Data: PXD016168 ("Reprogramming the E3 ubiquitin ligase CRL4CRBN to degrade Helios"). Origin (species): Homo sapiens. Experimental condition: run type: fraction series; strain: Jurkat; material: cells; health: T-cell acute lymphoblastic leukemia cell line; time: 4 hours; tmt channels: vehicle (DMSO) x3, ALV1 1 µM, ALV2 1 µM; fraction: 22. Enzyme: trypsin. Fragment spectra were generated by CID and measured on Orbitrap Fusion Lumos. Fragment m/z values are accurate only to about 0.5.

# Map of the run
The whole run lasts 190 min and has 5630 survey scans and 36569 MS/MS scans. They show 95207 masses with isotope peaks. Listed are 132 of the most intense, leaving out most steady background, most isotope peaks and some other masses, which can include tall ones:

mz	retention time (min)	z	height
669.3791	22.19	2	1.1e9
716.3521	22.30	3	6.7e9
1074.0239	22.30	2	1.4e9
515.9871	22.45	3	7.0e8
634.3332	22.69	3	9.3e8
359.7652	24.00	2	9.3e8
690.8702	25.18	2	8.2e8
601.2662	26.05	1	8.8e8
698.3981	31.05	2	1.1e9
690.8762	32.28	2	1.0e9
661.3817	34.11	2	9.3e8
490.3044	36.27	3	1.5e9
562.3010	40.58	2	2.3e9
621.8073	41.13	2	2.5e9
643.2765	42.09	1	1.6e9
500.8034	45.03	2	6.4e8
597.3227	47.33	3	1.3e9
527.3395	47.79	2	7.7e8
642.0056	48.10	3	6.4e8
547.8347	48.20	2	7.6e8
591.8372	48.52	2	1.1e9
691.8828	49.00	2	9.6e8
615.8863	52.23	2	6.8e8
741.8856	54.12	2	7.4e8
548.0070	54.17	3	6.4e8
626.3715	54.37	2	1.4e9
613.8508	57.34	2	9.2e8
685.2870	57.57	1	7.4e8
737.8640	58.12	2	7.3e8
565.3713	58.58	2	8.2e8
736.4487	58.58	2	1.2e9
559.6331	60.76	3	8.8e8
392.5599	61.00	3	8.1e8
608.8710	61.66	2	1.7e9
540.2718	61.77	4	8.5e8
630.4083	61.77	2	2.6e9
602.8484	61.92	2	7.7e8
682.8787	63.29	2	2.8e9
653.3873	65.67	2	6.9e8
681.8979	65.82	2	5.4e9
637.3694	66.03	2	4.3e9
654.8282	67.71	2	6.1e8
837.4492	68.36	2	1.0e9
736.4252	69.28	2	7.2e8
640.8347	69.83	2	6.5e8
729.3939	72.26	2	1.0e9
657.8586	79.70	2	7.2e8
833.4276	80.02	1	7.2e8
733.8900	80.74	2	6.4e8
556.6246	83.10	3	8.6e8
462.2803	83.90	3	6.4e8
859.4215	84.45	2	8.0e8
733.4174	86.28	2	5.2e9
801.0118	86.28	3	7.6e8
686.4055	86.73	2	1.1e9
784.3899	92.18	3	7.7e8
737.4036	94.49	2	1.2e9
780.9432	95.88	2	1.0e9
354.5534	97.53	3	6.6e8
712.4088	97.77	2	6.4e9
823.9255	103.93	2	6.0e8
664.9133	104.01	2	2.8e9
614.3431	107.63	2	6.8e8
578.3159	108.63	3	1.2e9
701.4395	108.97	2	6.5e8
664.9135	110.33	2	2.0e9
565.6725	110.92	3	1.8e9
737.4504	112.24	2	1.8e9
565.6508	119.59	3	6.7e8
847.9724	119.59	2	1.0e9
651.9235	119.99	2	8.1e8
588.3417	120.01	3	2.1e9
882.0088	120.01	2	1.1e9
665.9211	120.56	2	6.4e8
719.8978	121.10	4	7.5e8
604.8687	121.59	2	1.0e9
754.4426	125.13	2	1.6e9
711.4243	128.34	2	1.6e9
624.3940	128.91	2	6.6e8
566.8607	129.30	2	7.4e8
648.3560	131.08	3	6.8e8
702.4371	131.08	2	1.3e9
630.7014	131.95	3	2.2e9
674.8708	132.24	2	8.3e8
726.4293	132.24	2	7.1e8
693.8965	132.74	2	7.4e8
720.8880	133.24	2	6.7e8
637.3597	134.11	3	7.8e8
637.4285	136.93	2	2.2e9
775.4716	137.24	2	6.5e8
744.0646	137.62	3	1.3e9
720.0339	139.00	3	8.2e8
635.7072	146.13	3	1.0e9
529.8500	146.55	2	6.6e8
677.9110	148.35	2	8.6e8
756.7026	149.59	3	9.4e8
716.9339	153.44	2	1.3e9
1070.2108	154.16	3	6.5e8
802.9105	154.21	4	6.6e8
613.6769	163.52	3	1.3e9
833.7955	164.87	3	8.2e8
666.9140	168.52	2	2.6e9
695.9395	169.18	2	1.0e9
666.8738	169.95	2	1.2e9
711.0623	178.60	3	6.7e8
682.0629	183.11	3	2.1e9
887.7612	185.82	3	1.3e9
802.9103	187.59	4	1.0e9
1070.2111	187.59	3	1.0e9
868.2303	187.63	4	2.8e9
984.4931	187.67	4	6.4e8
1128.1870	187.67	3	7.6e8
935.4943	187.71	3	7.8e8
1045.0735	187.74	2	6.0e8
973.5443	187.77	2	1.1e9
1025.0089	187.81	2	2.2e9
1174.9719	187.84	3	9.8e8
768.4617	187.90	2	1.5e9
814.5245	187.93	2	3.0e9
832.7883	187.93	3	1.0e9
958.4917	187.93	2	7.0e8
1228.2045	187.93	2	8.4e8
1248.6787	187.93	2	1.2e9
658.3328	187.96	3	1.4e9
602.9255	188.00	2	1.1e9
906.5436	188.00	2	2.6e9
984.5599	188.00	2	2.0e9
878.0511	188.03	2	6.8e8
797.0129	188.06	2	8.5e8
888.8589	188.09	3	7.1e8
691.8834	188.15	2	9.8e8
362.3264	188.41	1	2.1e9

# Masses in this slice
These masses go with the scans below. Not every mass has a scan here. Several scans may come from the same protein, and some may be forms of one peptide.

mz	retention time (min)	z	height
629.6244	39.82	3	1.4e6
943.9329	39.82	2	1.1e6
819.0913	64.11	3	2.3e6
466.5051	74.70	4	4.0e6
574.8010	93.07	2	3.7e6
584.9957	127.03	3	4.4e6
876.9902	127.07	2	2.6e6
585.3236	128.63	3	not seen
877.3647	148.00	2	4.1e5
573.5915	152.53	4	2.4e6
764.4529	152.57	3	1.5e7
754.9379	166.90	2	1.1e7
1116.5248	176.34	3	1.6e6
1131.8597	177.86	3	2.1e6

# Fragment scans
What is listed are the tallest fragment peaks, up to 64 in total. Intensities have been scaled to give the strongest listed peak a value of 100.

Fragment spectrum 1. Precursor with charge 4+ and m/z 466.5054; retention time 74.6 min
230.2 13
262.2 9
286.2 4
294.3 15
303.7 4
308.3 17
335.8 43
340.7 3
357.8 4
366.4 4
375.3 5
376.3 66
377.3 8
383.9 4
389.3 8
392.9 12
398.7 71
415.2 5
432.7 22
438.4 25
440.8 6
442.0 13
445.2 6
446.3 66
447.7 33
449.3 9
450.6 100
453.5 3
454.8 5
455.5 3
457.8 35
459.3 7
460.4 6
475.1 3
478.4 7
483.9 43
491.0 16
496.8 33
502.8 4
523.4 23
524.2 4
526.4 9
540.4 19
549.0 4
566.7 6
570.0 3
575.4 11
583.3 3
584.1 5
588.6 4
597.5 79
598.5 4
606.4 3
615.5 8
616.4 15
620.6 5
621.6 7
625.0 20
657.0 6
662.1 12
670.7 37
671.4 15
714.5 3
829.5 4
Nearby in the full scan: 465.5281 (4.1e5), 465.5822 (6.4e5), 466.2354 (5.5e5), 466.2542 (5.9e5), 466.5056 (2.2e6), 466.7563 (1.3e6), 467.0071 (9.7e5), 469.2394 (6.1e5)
First choice: [TMT6plex]-FTHVDHINFM[Oxidation]K[TMT6plex]
Confidence in the match: high
Other candidates: none found
From: FAST kinase domain-containing protein 5, mitochondrial (FASTKD5, Q7L8L6)
Fragment assignments: y1 +K[TMT6plex] = 376.3, y2 +M[Oxidation] = 523.4, y2++ = 262.2, y3++ +F = 335.8, y5++ +IN = 449.3, y7++ +DH = 575.4, y8++ +V = 625.0, b2 +[TMT6plex]-FT = 478.4, b3 +H = 615.5, b3++ = 308.3, b4 +V = 714.5, b5 +D = 829.5, b6++ +H = 483.9, b7++ +I = 540.4, b8++ +N = 597.5, b8+++ = 398.7, b9+++ +F = 447.7, b9-H2O++ = 662.1, y4++ or b8-H2O+++ = 392.9, y3 or b9++ = 670.7, y2 iso1 = 524.2

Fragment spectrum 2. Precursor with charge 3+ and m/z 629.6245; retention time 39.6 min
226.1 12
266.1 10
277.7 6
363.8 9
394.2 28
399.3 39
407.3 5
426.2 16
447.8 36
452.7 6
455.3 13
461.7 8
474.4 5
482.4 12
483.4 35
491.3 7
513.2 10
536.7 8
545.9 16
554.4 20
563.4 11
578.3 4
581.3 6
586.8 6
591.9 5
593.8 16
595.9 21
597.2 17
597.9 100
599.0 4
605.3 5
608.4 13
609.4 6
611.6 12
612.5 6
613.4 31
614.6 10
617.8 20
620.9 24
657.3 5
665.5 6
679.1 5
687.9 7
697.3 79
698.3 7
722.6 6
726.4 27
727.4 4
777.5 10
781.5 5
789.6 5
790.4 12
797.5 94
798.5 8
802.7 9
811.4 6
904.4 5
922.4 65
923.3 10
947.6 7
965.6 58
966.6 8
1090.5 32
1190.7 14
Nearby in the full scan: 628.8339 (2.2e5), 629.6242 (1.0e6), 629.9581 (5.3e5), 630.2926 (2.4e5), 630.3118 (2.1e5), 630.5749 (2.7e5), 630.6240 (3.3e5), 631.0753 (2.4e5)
First choice: [TMT6plex]-GPAVGDAPAPQPSSC[Carbamidomethyl]SC[Carbamidomethyl]
Confidence in the match: high
Other candidates: none found
From: Ras-related protein Rab-3D (RAB3D, O95716)
Fragment assignments: y2 +SC[Carbamidomethyl] = 266.1, y3 +C[Carbamidomethyl] = 426.2, y4 +S = 513.2, y6 +PS = 697.3, y8 +PQ = 922.4, y10 +PA = 1090.5, b3 +[TMT6plex]-GPA = 455.3, b4 +V = 554.4, b6 +GD = 726.4, b6++ = 363.8, b7 +A = 797.5, b7++ = 399.3, b8++ +P = 447.8, b9 +A = 965.6, b9++ = 483.4, b11 +PQ = 1190.7, b11++ = 595.9, b13++ +PS = 687.9, b15++ +SC[Carbamidomethyl] = 811.4, y8-H2O = 904.4, y8-H2O++ = 452.7, b9-H2O = 947.6, b9-H2O++ = 474.4, b14-H2O++ = 722.6, b15-H2O++ = 802.7, y6 iso1 = 698.3, b6 iso1 = 727.4, b7 iso1 = 798.5, y8 iso1 = 923.3, b9 iso1 = 966.6

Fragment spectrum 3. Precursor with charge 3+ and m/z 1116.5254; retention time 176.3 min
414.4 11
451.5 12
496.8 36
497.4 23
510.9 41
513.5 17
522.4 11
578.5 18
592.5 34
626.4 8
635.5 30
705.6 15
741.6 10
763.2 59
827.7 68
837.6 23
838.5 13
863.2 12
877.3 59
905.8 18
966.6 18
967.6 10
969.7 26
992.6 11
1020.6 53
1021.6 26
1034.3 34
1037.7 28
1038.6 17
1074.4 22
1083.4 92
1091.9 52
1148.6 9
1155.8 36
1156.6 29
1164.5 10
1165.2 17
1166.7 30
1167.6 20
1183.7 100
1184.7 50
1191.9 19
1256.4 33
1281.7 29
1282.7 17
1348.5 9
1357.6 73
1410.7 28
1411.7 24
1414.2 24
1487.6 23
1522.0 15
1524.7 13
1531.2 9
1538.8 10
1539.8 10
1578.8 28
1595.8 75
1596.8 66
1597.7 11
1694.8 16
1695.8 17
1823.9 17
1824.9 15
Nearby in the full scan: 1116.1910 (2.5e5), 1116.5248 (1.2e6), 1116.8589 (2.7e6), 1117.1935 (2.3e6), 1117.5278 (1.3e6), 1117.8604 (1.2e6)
First choice: [TMT6plex]-ALVLD[Dehydrated]C[Carbamidomethyl]HYPEDEVGQEDEAESDIFSIR
Confidence in the match: medium
Other candidates: [TMT6plex]-ALVLDC[Carbamidomethyl]HYPED[Dehydrated]EVGQEDEAESDIFSIR (very low)
From: Complement component 1 Q subcomponent-binding protein, mitochondrial (C1QBP, Q07021), if the peptide is right
Fragment assignments (top candidate): y4 = 522.4, y5 +I = 635.5, y7 +SD = 837.6, y8 +E = 966.6, y9 +A = 1037.7, y10 +E = 1166.7, y11 +D = 1281.7, y12 +E = 1410.7, y13 +Q = 1538.8, y14 +G = 1595.8, y15 +V = 1694.8, y16 +E = 1823.9, y19++ +PED = 1083.4, y20++ +Y = 1164.5, b2 +[TMT6plex]-AL = 414.4, b3 +V = 513.5, b4 +L = 626.4, b7 +D[Dehydrated]C[Carbamidomethyl]H = 1020.6, b7++ = 510.9, b8 +Y = 1183.7, b8++ = 592.5, b11++ +PED = 763.2, b12++ +E = 827.7, b13++ +V = 877.3, b14++ +G = 905.8, b15++ +Q = 969.7, b16++ +E = 1034.3, b17++ +D = 1091.9, b19++ +EA = 1191.9, b20++ +E = 1256.4, b22++ +SD = 1357.6, b24++ +IF = 1487.6, b25++ +S = 1531.2, y10-H2O = 1148.6, a7 = 992.6, b10++ or b5-H2O = 705.6, b18++ or y20-H2O++ = 1155.8, y7 iso1 = 838.5, y8 iso1 = 967.6, b7 iso1 = 1021.6, y9 iso1 = 1038.6, y10 iso1 = 1167.6, b8 iso1 = 1184.7, y11 iso1 = 1282.7, y12 iso1 = 1411.7, y13 iso1 = 1539.8, y14 iso1 = 1596.8, y15 iso1 = 1695.8, y16 iso1 = 1824.9

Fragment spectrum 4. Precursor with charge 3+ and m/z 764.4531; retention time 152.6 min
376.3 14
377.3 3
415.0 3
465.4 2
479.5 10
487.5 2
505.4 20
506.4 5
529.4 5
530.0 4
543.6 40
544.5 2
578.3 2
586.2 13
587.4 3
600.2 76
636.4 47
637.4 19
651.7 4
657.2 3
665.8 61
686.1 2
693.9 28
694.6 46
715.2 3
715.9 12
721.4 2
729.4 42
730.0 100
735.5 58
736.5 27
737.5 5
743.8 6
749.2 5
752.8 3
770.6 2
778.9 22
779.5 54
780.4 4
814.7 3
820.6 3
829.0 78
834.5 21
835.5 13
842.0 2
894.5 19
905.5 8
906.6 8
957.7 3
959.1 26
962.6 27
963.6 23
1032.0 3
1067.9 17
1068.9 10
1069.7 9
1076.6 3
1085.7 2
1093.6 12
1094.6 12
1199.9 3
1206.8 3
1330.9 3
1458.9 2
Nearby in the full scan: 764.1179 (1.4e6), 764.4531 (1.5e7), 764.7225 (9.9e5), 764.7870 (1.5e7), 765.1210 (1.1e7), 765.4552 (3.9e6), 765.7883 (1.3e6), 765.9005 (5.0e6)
First choice: [TMT6plex]-K[TMT6plex]LQEQLMGAVVMEK[TMT6plex]
Confidence in the match: high
Other candidates: none found
From: Vacuolar protein sorting-associated protein 4A (VPS4A, Q9UN37)
Fragment assignments: y1 +K[TMT6plex] = 376.3, y2 +E = 505.4, y3 +M = 636.4, y4 +V = 735.5, y5 +V = 834.5, y6 +A = 905.5, y7 +G = 962.6, y8 +M = 1093.6, y9 +L = 1206.8, b3++ +[TMT6plex]-K[TMT6plex]LQ = 415.0, b4 +E = 957.7, b4++ = 479.5, b5 +Q = 1085.7, b5++ = 543.6, b6++ +L = 600.2, b7++ +M = 665.8, b8++ +G = 693.9, b9++ +A = 729.4, b10++ +V = 778.9, b11++ +V = 829.0, b12++ +M = 894.5, y8-NH3 = 1076.6, y1 iso1 = 377.3, y2 iso1 = 506.4, y3 iso1 = 637.4, y4 iso1 = 736.5, y5 iso1 = 835.5

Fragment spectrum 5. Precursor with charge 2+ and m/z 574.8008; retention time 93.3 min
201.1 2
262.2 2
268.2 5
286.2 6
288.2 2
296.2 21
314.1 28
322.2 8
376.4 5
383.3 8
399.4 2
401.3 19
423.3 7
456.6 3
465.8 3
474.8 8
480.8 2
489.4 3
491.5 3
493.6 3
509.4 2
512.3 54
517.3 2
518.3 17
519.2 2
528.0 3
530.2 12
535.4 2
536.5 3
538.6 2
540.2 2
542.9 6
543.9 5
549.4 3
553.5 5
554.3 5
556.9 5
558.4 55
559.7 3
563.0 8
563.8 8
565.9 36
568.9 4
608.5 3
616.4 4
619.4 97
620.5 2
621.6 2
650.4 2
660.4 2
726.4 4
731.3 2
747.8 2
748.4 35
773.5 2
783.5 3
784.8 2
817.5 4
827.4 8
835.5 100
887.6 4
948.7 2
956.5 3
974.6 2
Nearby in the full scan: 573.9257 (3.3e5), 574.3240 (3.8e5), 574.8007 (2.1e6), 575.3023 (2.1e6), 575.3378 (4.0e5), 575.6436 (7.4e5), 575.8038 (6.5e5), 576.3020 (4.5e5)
First choice: [Acetyl]-ASISEPVTFR
Confidence in the match: high
Other candidates: none found
From: Tectonin beta-propeller repeat-containing protein 2 (TECPR2, O15040)
Fragment assignments: y2 +FR = 322.2, y3 +T = 423.3, y5 +PV = 619.4, y6 +E = 748.4, y7 +S = 835.5, y8++ +I = 474.8, y9++ +S = 518.3, b2 +[Acetyl]-AS = 201.1, b3 +I = 314.1, b4 +S = 401.3, b5 +E = 530.2, b7 +PV = 726.4, b8 +T = 827.4, b9 +F = 974.6, y6-NH3 = 731.3, y7-H2O = 817.5, b3-H2O = 296.2, b4-H2O = 383.3, b5-H2O = 512.3, b9-H2O = 956.5, a3 = 286.2, precursor-H2O++ = 565.9, y5 iso1 = 620.5

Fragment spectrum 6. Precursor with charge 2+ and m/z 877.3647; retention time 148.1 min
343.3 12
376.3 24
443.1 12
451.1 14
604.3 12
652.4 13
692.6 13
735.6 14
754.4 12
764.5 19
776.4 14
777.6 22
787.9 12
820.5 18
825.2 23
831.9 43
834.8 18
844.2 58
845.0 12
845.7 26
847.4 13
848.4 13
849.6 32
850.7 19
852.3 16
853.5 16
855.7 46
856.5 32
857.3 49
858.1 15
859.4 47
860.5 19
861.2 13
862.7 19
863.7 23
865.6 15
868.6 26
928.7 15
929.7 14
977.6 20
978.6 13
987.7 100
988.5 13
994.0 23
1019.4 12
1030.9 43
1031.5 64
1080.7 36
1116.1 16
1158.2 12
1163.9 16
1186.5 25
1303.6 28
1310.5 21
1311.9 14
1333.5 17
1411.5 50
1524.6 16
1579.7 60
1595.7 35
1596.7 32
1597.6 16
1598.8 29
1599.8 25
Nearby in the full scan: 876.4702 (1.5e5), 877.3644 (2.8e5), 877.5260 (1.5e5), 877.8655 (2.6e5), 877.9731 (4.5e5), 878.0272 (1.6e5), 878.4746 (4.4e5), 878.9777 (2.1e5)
First choice: [TMT6plex]-LTC[Carbamidomethyl]MC[Carbamidomethyl]C[Carbamidomethyl]MFMDR
Confidence in the match: fairly high
Other candidates: none found
From: BTB/POZ domain-containing protein 9 (BTBD9, Q96Q07)
Fragment assignments: y6 = 859.4, y7 +C[Carbamidomethyl] = 1019.4, y9 +C[Carbamidomethyl]M = 1310.5, y10 +T = 1411.5, b1 +[TMT6plex]-L = 343.3, b3 +TC[Carbamidomethyl] = 604.3, b4 +M = 735.6, b7 +C[Carbamidomethyl]C[Carbamidomethyl]M = 1186.5, b8 +F = 1333.5, b10 +MD = 1579.7, precursor-H2O++ = 868.6, y6 iso1 = 860.5

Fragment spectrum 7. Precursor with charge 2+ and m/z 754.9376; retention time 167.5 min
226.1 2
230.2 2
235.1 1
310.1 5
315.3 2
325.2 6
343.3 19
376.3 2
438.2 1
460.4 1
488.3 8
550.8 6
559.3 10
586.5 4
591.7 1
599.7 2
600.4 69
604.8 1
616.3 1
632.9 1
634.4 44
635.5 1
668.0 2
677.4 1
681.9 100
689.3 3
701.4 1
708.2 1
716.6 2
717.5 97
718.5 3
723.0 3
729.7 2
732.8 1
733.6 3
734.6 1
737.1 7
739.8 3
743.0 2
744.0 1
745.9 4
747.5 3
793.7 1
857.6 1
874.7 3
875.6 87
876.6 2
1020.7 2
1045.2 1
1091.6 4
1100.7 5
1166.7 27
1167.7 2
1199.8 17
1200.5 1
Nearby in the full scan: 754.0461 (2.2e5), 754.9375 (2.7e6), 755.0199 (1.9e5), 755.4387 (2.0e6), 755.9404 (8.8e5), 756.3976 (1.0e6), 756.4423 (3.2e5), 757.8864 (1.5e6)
First choice: [TMT6plex]-LPPPLQPQVYAG
Confidence in the match: high
Other candidates: none found
From: Rab5 GDP/GTP exchange factor (RABGEF1, Q9UJ41)
Fragment assignments: y3 +YAG = 310.1, y6 +PQV = 634.4, y11 = 1166.7, b1 +[TMT6plex]-L = 343.3, b5 = 747.5, b8 +QPQ = 1100.7, b9 +V = 1199.8, y8 or b6 = 875.6, precursor-H2O++ = 745.9, y6 iso1 = 635.5, y11 iso1 = 1167.7

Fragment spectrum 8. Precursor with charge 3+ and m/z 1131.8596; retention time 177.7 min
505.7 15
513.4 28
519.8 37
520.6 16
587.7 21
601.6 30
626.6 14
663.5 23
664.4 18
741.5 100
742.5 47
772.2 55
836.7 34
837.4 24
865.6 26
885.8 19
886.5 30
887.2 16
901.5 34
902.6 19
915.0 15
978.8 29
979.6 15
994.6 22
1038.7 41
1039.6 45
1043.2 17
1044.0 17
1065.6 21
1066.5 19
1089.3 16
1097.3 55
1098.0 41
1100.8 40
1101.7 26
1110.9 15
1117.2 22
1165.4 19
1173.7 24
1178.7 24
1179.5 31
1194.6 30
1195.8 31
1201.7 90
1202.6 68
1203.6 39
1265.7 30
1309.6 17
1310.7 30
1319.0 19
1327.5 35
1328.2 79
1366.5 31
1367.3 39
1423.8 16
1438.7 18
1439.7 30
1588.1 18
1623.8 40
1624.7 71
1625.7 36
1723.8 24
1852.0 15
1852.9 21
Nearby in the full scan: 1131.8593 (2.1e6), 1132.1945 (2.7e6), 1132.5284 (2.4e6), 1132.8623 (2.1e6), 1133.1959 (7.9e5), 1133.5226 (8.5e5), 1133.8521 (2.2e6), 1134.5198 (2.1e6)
First choice: [TMT6plex]-ALVLDC[Carbamidomethyl]HYPEDEVGQEDEAESDIFS[Formyl]IR
Confidence in the match: medium
Other candidates: [TMT6plex]-ALVLDC[Carbamidomethyl]HYPEDEVGQEDEAES[Formyl]DIFSIR (very low)
From: Complement component 1 Q subcomponent-binding protein, mitochondrial (C1QBP, Q07021)
Fragment assignments (top candidate): y5 = 663.5, y7 +SD = 865.6, y8 +E = 994.6, y9 +A = 1065.6, y10 +E = 1194.6, y11 +D = 1309.6, y12 +E = 1438.7, y14 +GQ = 1623.8, y16 +EV = 1852.0, y19++ +PED = 1097.3, y20++ +Y = 1178.7, y22++ +C[Carbamidomethyl]H = 1327.5, b3 +[TMT6plex]-ALV = 513.4, b4 +L = 626.6, b5 +D = 741.5, b6 +C[Carbamidomethyl] = 901.5, b7 +H = 1038.7, b7++ = 519.8, b8 +Y = 1201.7, b8++ = 601.6, b11++ +PED = 772.2, b12++ +E = 836.7, b15++ +VGQ = 978.8, b16++ +E = 1043.2, b17++ +D = 1100.8, b18++ +E = 1165.4, b22++ = 1366.5, a8 = 1173.7, b5 iso1 = 742.5, b6 iso1 = 902.6, b8 iso1 = 1202.6, y16 iso1 = 1852.9

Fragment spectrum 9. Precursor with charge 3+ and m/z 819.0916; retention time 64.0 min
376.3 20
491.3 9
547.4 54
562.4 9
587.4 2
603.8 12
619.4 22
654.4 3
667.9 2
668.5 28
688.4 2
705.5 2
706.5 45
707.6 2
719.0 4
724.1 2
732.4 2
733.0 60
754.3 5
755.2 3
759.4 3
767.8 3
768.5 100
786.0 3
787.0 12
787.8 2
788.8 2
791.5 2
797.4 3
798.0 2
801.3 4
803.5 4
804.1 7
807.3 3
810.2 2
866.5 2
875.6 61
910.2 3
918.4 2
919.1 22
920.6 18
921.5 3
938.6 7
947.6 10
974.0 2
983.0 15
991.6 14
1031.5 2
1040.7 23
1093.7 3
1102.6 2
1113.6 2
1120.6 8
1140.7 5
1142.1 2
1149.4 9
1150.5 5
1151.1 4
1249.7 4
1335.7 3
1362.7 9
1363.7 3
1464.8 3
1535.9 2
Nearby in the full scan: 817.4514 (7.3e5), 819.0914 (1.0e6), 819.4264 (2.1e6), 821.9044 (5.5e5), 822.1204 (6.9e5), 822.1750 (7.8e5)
First choice: [TMT6plex]-K[TMT6plex]SGC[Carbamidomethyl]SDLEEAVDSGADK[TMT6plex]
Confidence in the match: high
Other candidates: none found
From: Golgi-specific brefeldin A-resistance guanine nucleotide exchange factor 1 (GBF1, Q92538)
Fragment assignments: y1 +K[TMT6plex] = 376.3, y2 +D = 491.3, y3 +A = 562.4, y4 +G = 619.4, y5 +S = 706.5, y7 +VD = 920.6, y8 +A = 991.6, y9 +E = 1120.6, y10 +E = 1249.7, y11 +L = 1362.7, b1 +[TMT6plex]-K[TMT6plex] = 587.4, b6 = 1093.7, b6++ = 547.4, b7++ +L = 603.8, b8 +E = 1335.7, b8++ = 668.5, b9 +E = 1464.8, b9++ = 733.0, b10 +A = 1535.9, b10++ = 768.5, b12++ +VD = 875.6, b13++ +S = 919.1, b14++ +G = 947.6, b15++ +A = 983.0, b16++ +D = 1040.7, y6-H2O = 803.5, b9-H2O++ = 724.1, b10-H2O++ = 759.4, b12-H2O++ = 866.5, b13-H2O++ = 910.2, b14-H2O++ = 938.6, b16-H2O++ = 1031.5, y5 iso1 = 707.6, y7 iso1 = 921.5, y11 iso1 = 1363.7

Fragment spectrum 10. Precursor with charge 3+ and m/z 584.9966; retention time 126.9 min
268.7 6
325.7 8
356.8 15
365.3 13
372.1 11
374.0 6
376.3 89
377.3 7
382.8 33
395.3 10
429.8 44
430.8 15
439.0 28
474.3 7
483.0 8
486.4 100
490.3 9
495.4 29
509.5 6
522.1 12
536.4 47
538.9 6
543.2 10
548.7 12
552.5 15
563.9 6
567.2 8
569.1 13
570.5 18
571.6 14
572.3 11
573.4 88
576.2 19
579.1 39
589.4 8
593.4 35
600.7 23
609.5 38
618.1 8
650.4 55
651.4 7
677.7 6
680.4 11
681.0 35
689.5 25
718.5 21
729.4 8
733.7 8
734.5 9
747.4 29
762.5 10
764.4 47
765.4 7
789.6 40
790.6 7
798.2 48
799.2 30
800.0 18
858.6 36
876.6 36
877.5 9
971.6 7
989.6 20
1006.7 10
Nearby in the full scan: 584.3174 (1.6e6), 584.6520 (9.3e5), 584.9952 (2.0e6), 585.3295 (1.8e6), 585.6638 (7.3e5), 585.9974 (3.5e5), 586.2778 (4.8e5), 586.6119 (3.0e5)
First choice: [TMT6plex]-IFVEASLNGGC[Carbamidomethyl]K[TMT6plex]
Confidence in the match: high
Other candidates: none found
From: Golgi-specific brefeldin A-resistance guanine nucleotide exchange factor 1 (GBF1, Q92538)
Fragment assignments: y1 +K[TMT6plex] = 376.3, y2 +C[Carbamidomethyl] = 536.4, y2++ = 268.7, y3 +G = 593.4, y4 +G = 650.4, y5 +N = 764.4, y5++ = 382.8, y7++ +SL = 483.0, b2 +[TMT6plex]-IF = 490.3, b3 +V = 589.4, b4 +E = 718.5, b5 +A = 789.6, b6 +S = 876.6, b6++ = 439.0, b7 +L = 989.6, b7++ = 495.4, b8++ +N = 552.5, b10++ +GG = 609.5, b11++ +C[Carbamidomethyl] = 689.5, y5-NH3 = 747.4, y8-H2O++ = 509.5, b6-H2O++ = 429.8, b7-H2O = 971.6, b7-H2O++ = 486.4, precursor-H2O+++ = 579.1, y1 iso1 = 377.3, y4 iso1 = 651.4, y5 iso1 = 765.4, b5 iso1 = 790.6

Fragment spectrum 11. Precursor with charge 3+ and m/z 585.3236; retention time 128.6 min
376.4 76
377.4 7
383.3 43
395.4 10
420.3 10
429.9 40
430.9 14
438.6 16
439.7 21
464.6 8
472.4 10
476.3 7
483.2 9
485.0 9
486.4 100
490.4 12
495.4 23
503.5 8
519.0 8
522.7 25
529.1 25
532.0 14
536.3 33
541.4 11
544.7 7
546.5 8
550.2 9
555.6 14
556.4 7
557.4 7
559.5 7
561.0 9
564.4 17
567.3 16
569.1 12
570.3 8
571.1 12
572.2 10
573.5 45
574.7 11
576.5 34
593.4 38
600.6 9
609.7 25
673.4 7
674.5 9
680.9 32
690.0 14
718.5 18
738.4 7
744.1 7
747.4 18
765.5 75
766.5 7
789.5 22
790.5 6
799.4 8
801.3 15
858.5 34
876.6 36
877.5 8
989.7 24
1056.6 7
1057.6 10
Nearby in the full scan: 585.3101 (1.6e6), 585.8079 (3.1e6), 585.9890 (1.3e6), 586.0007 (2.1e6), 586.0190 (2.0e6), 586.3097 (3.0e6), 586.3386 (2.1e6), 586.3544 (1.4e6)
Compared with scan 10, the neutral mass is about 0.98 Da heavier. The peaks in common include that scan's b7, b7++, b11++, y1, y2, y3, y5++ and y7++.
First choice: [TMT6plex]-IFVEASLN[Deamidated]GGC[Carbamidomethyl]K[TMT6plex]
Confidence in the match: high
Other candidates: none found
From: Golgi-specific brefeldin A-resistance guanine nucleotide exchange factor 1 (GBF1, Q92538)
Fragment assignments: y1 +K[TMT6plex] = 376.4, y2 +C[Carbamidomethyl] = 536.3, y3 +G = 593.4, y5 +N[Deamidated]G = 765.5, y5++ = 383.3, y6++ +L = 439.7, y7++ +S = 483.2, y8++ +A = 519.0, b2 +[TMT6plex]-IF = 490.4, b4 +VE = 718.5, b5 +A = 789.5, b6 +S = 876.6, b7 +L = 989.7, b7++ = 495.4, b11++ = 690.0, y5-H2O = 747.4, b2-H2O = 472.4, b6-H2O = 858.5, b6-H2O++ = 429.9, b7-H2O++ = 486.4, b11-H2O++ = 680.9, y1 iso1 = 377.4, y5 iso1 = 766.5, b5 iso1 = 790.5, b6 iso1 = 877.5

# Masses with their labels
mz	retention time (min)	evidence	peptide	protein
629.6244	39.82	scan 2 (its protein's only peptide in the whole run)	[TMT6plex]-GPAVGDAPAPQPSSC[Carbamidomethyl]SC[Carbamidomethyl]	RAB3D (rests on one peptide)
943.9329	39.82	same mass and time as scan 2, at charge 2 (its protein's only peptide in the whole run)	[TMT6plex]-GPAVGDAPAPQPSSC[Carbamidomethyl]SC[Carbamidomethyl]	RAB3D (rests on one peptide)
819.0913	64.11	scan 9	[TMT6plex]-K[TMT6plex]SGC[Carbamidomethyl]SDLEEAVDSGADK[TMT6plex]	GBF1
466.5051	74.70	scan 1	[TMT6plex]-FTHVDHINFM[Oxidation]K[TMT6plex]	FASTKD5
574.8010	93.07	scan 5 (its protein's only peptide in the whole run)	[Acetyl]-ASISEPVTFR	TECPR2 (rests on one peptide)
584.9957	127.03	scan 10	[TMT6plex]-IFVEASLNGGC[Carbamidomethyl]K[TMT6plex]	GBF1
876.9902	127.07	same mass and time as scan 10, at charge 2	[TMT6plex]-IFVEASLNGGC[Carbamidomethyl]K[TMT6plex]	GBF1
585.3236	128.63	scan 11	[TMT6plex]-IFVEASLN[Deamidated]GGC[Carbamidomethyl]K[TMT6plex]	GBF1
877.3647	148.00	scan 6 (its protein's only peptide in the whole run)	[TMT6plex]-LTC[Carbamidomethyl]MC[Carbamidomethyl]C[Carbamidomethyl]MFMDR	BTBD9 (rests on one peptide)
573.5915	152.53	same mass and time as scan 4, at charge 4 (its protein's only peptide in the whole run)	[TMT6plex]-K[TMT6plex]LQEQLMGAVVMEK[TMT6plex]	VPS4A (rests on one peptide)
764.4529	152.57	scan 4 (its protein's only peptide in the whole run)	[TMT6plex]-K[TMT6plex]LQEQLMGAVVMEK[TMT6plex]	VPS4A (rests on one peptide)
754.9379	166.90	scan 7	[TMT6plex]-LPPPLQPQVYAG	RABGEF1
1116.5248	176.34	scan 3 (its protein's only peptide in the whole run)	[TMT6plex]-ALVLD[Dehydrated]C[Carbamidomethyl]HYPEDEVGQEDEAESDIFSIR (uncertain)	C1QBP, if the peptide is right (rests on one peptide)
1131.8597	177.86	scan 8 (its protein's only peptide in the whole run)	[TMT6plex]-ALVLDC[Carbamidomethyl]HYPEDEVGQEDEAESDIFS[Formyl]IR (site uncertain)	C1QBP (rests on one peptide)

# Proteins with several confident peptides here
- Scans 9, 10 and 11: 2 peptides of Golgi-specific brefeldin A-resistance guanine nucleotide exchange factor 1 (GBF1, Q92538). These scans cover residues 659-675 and 1421-1432 of its 1860 residues.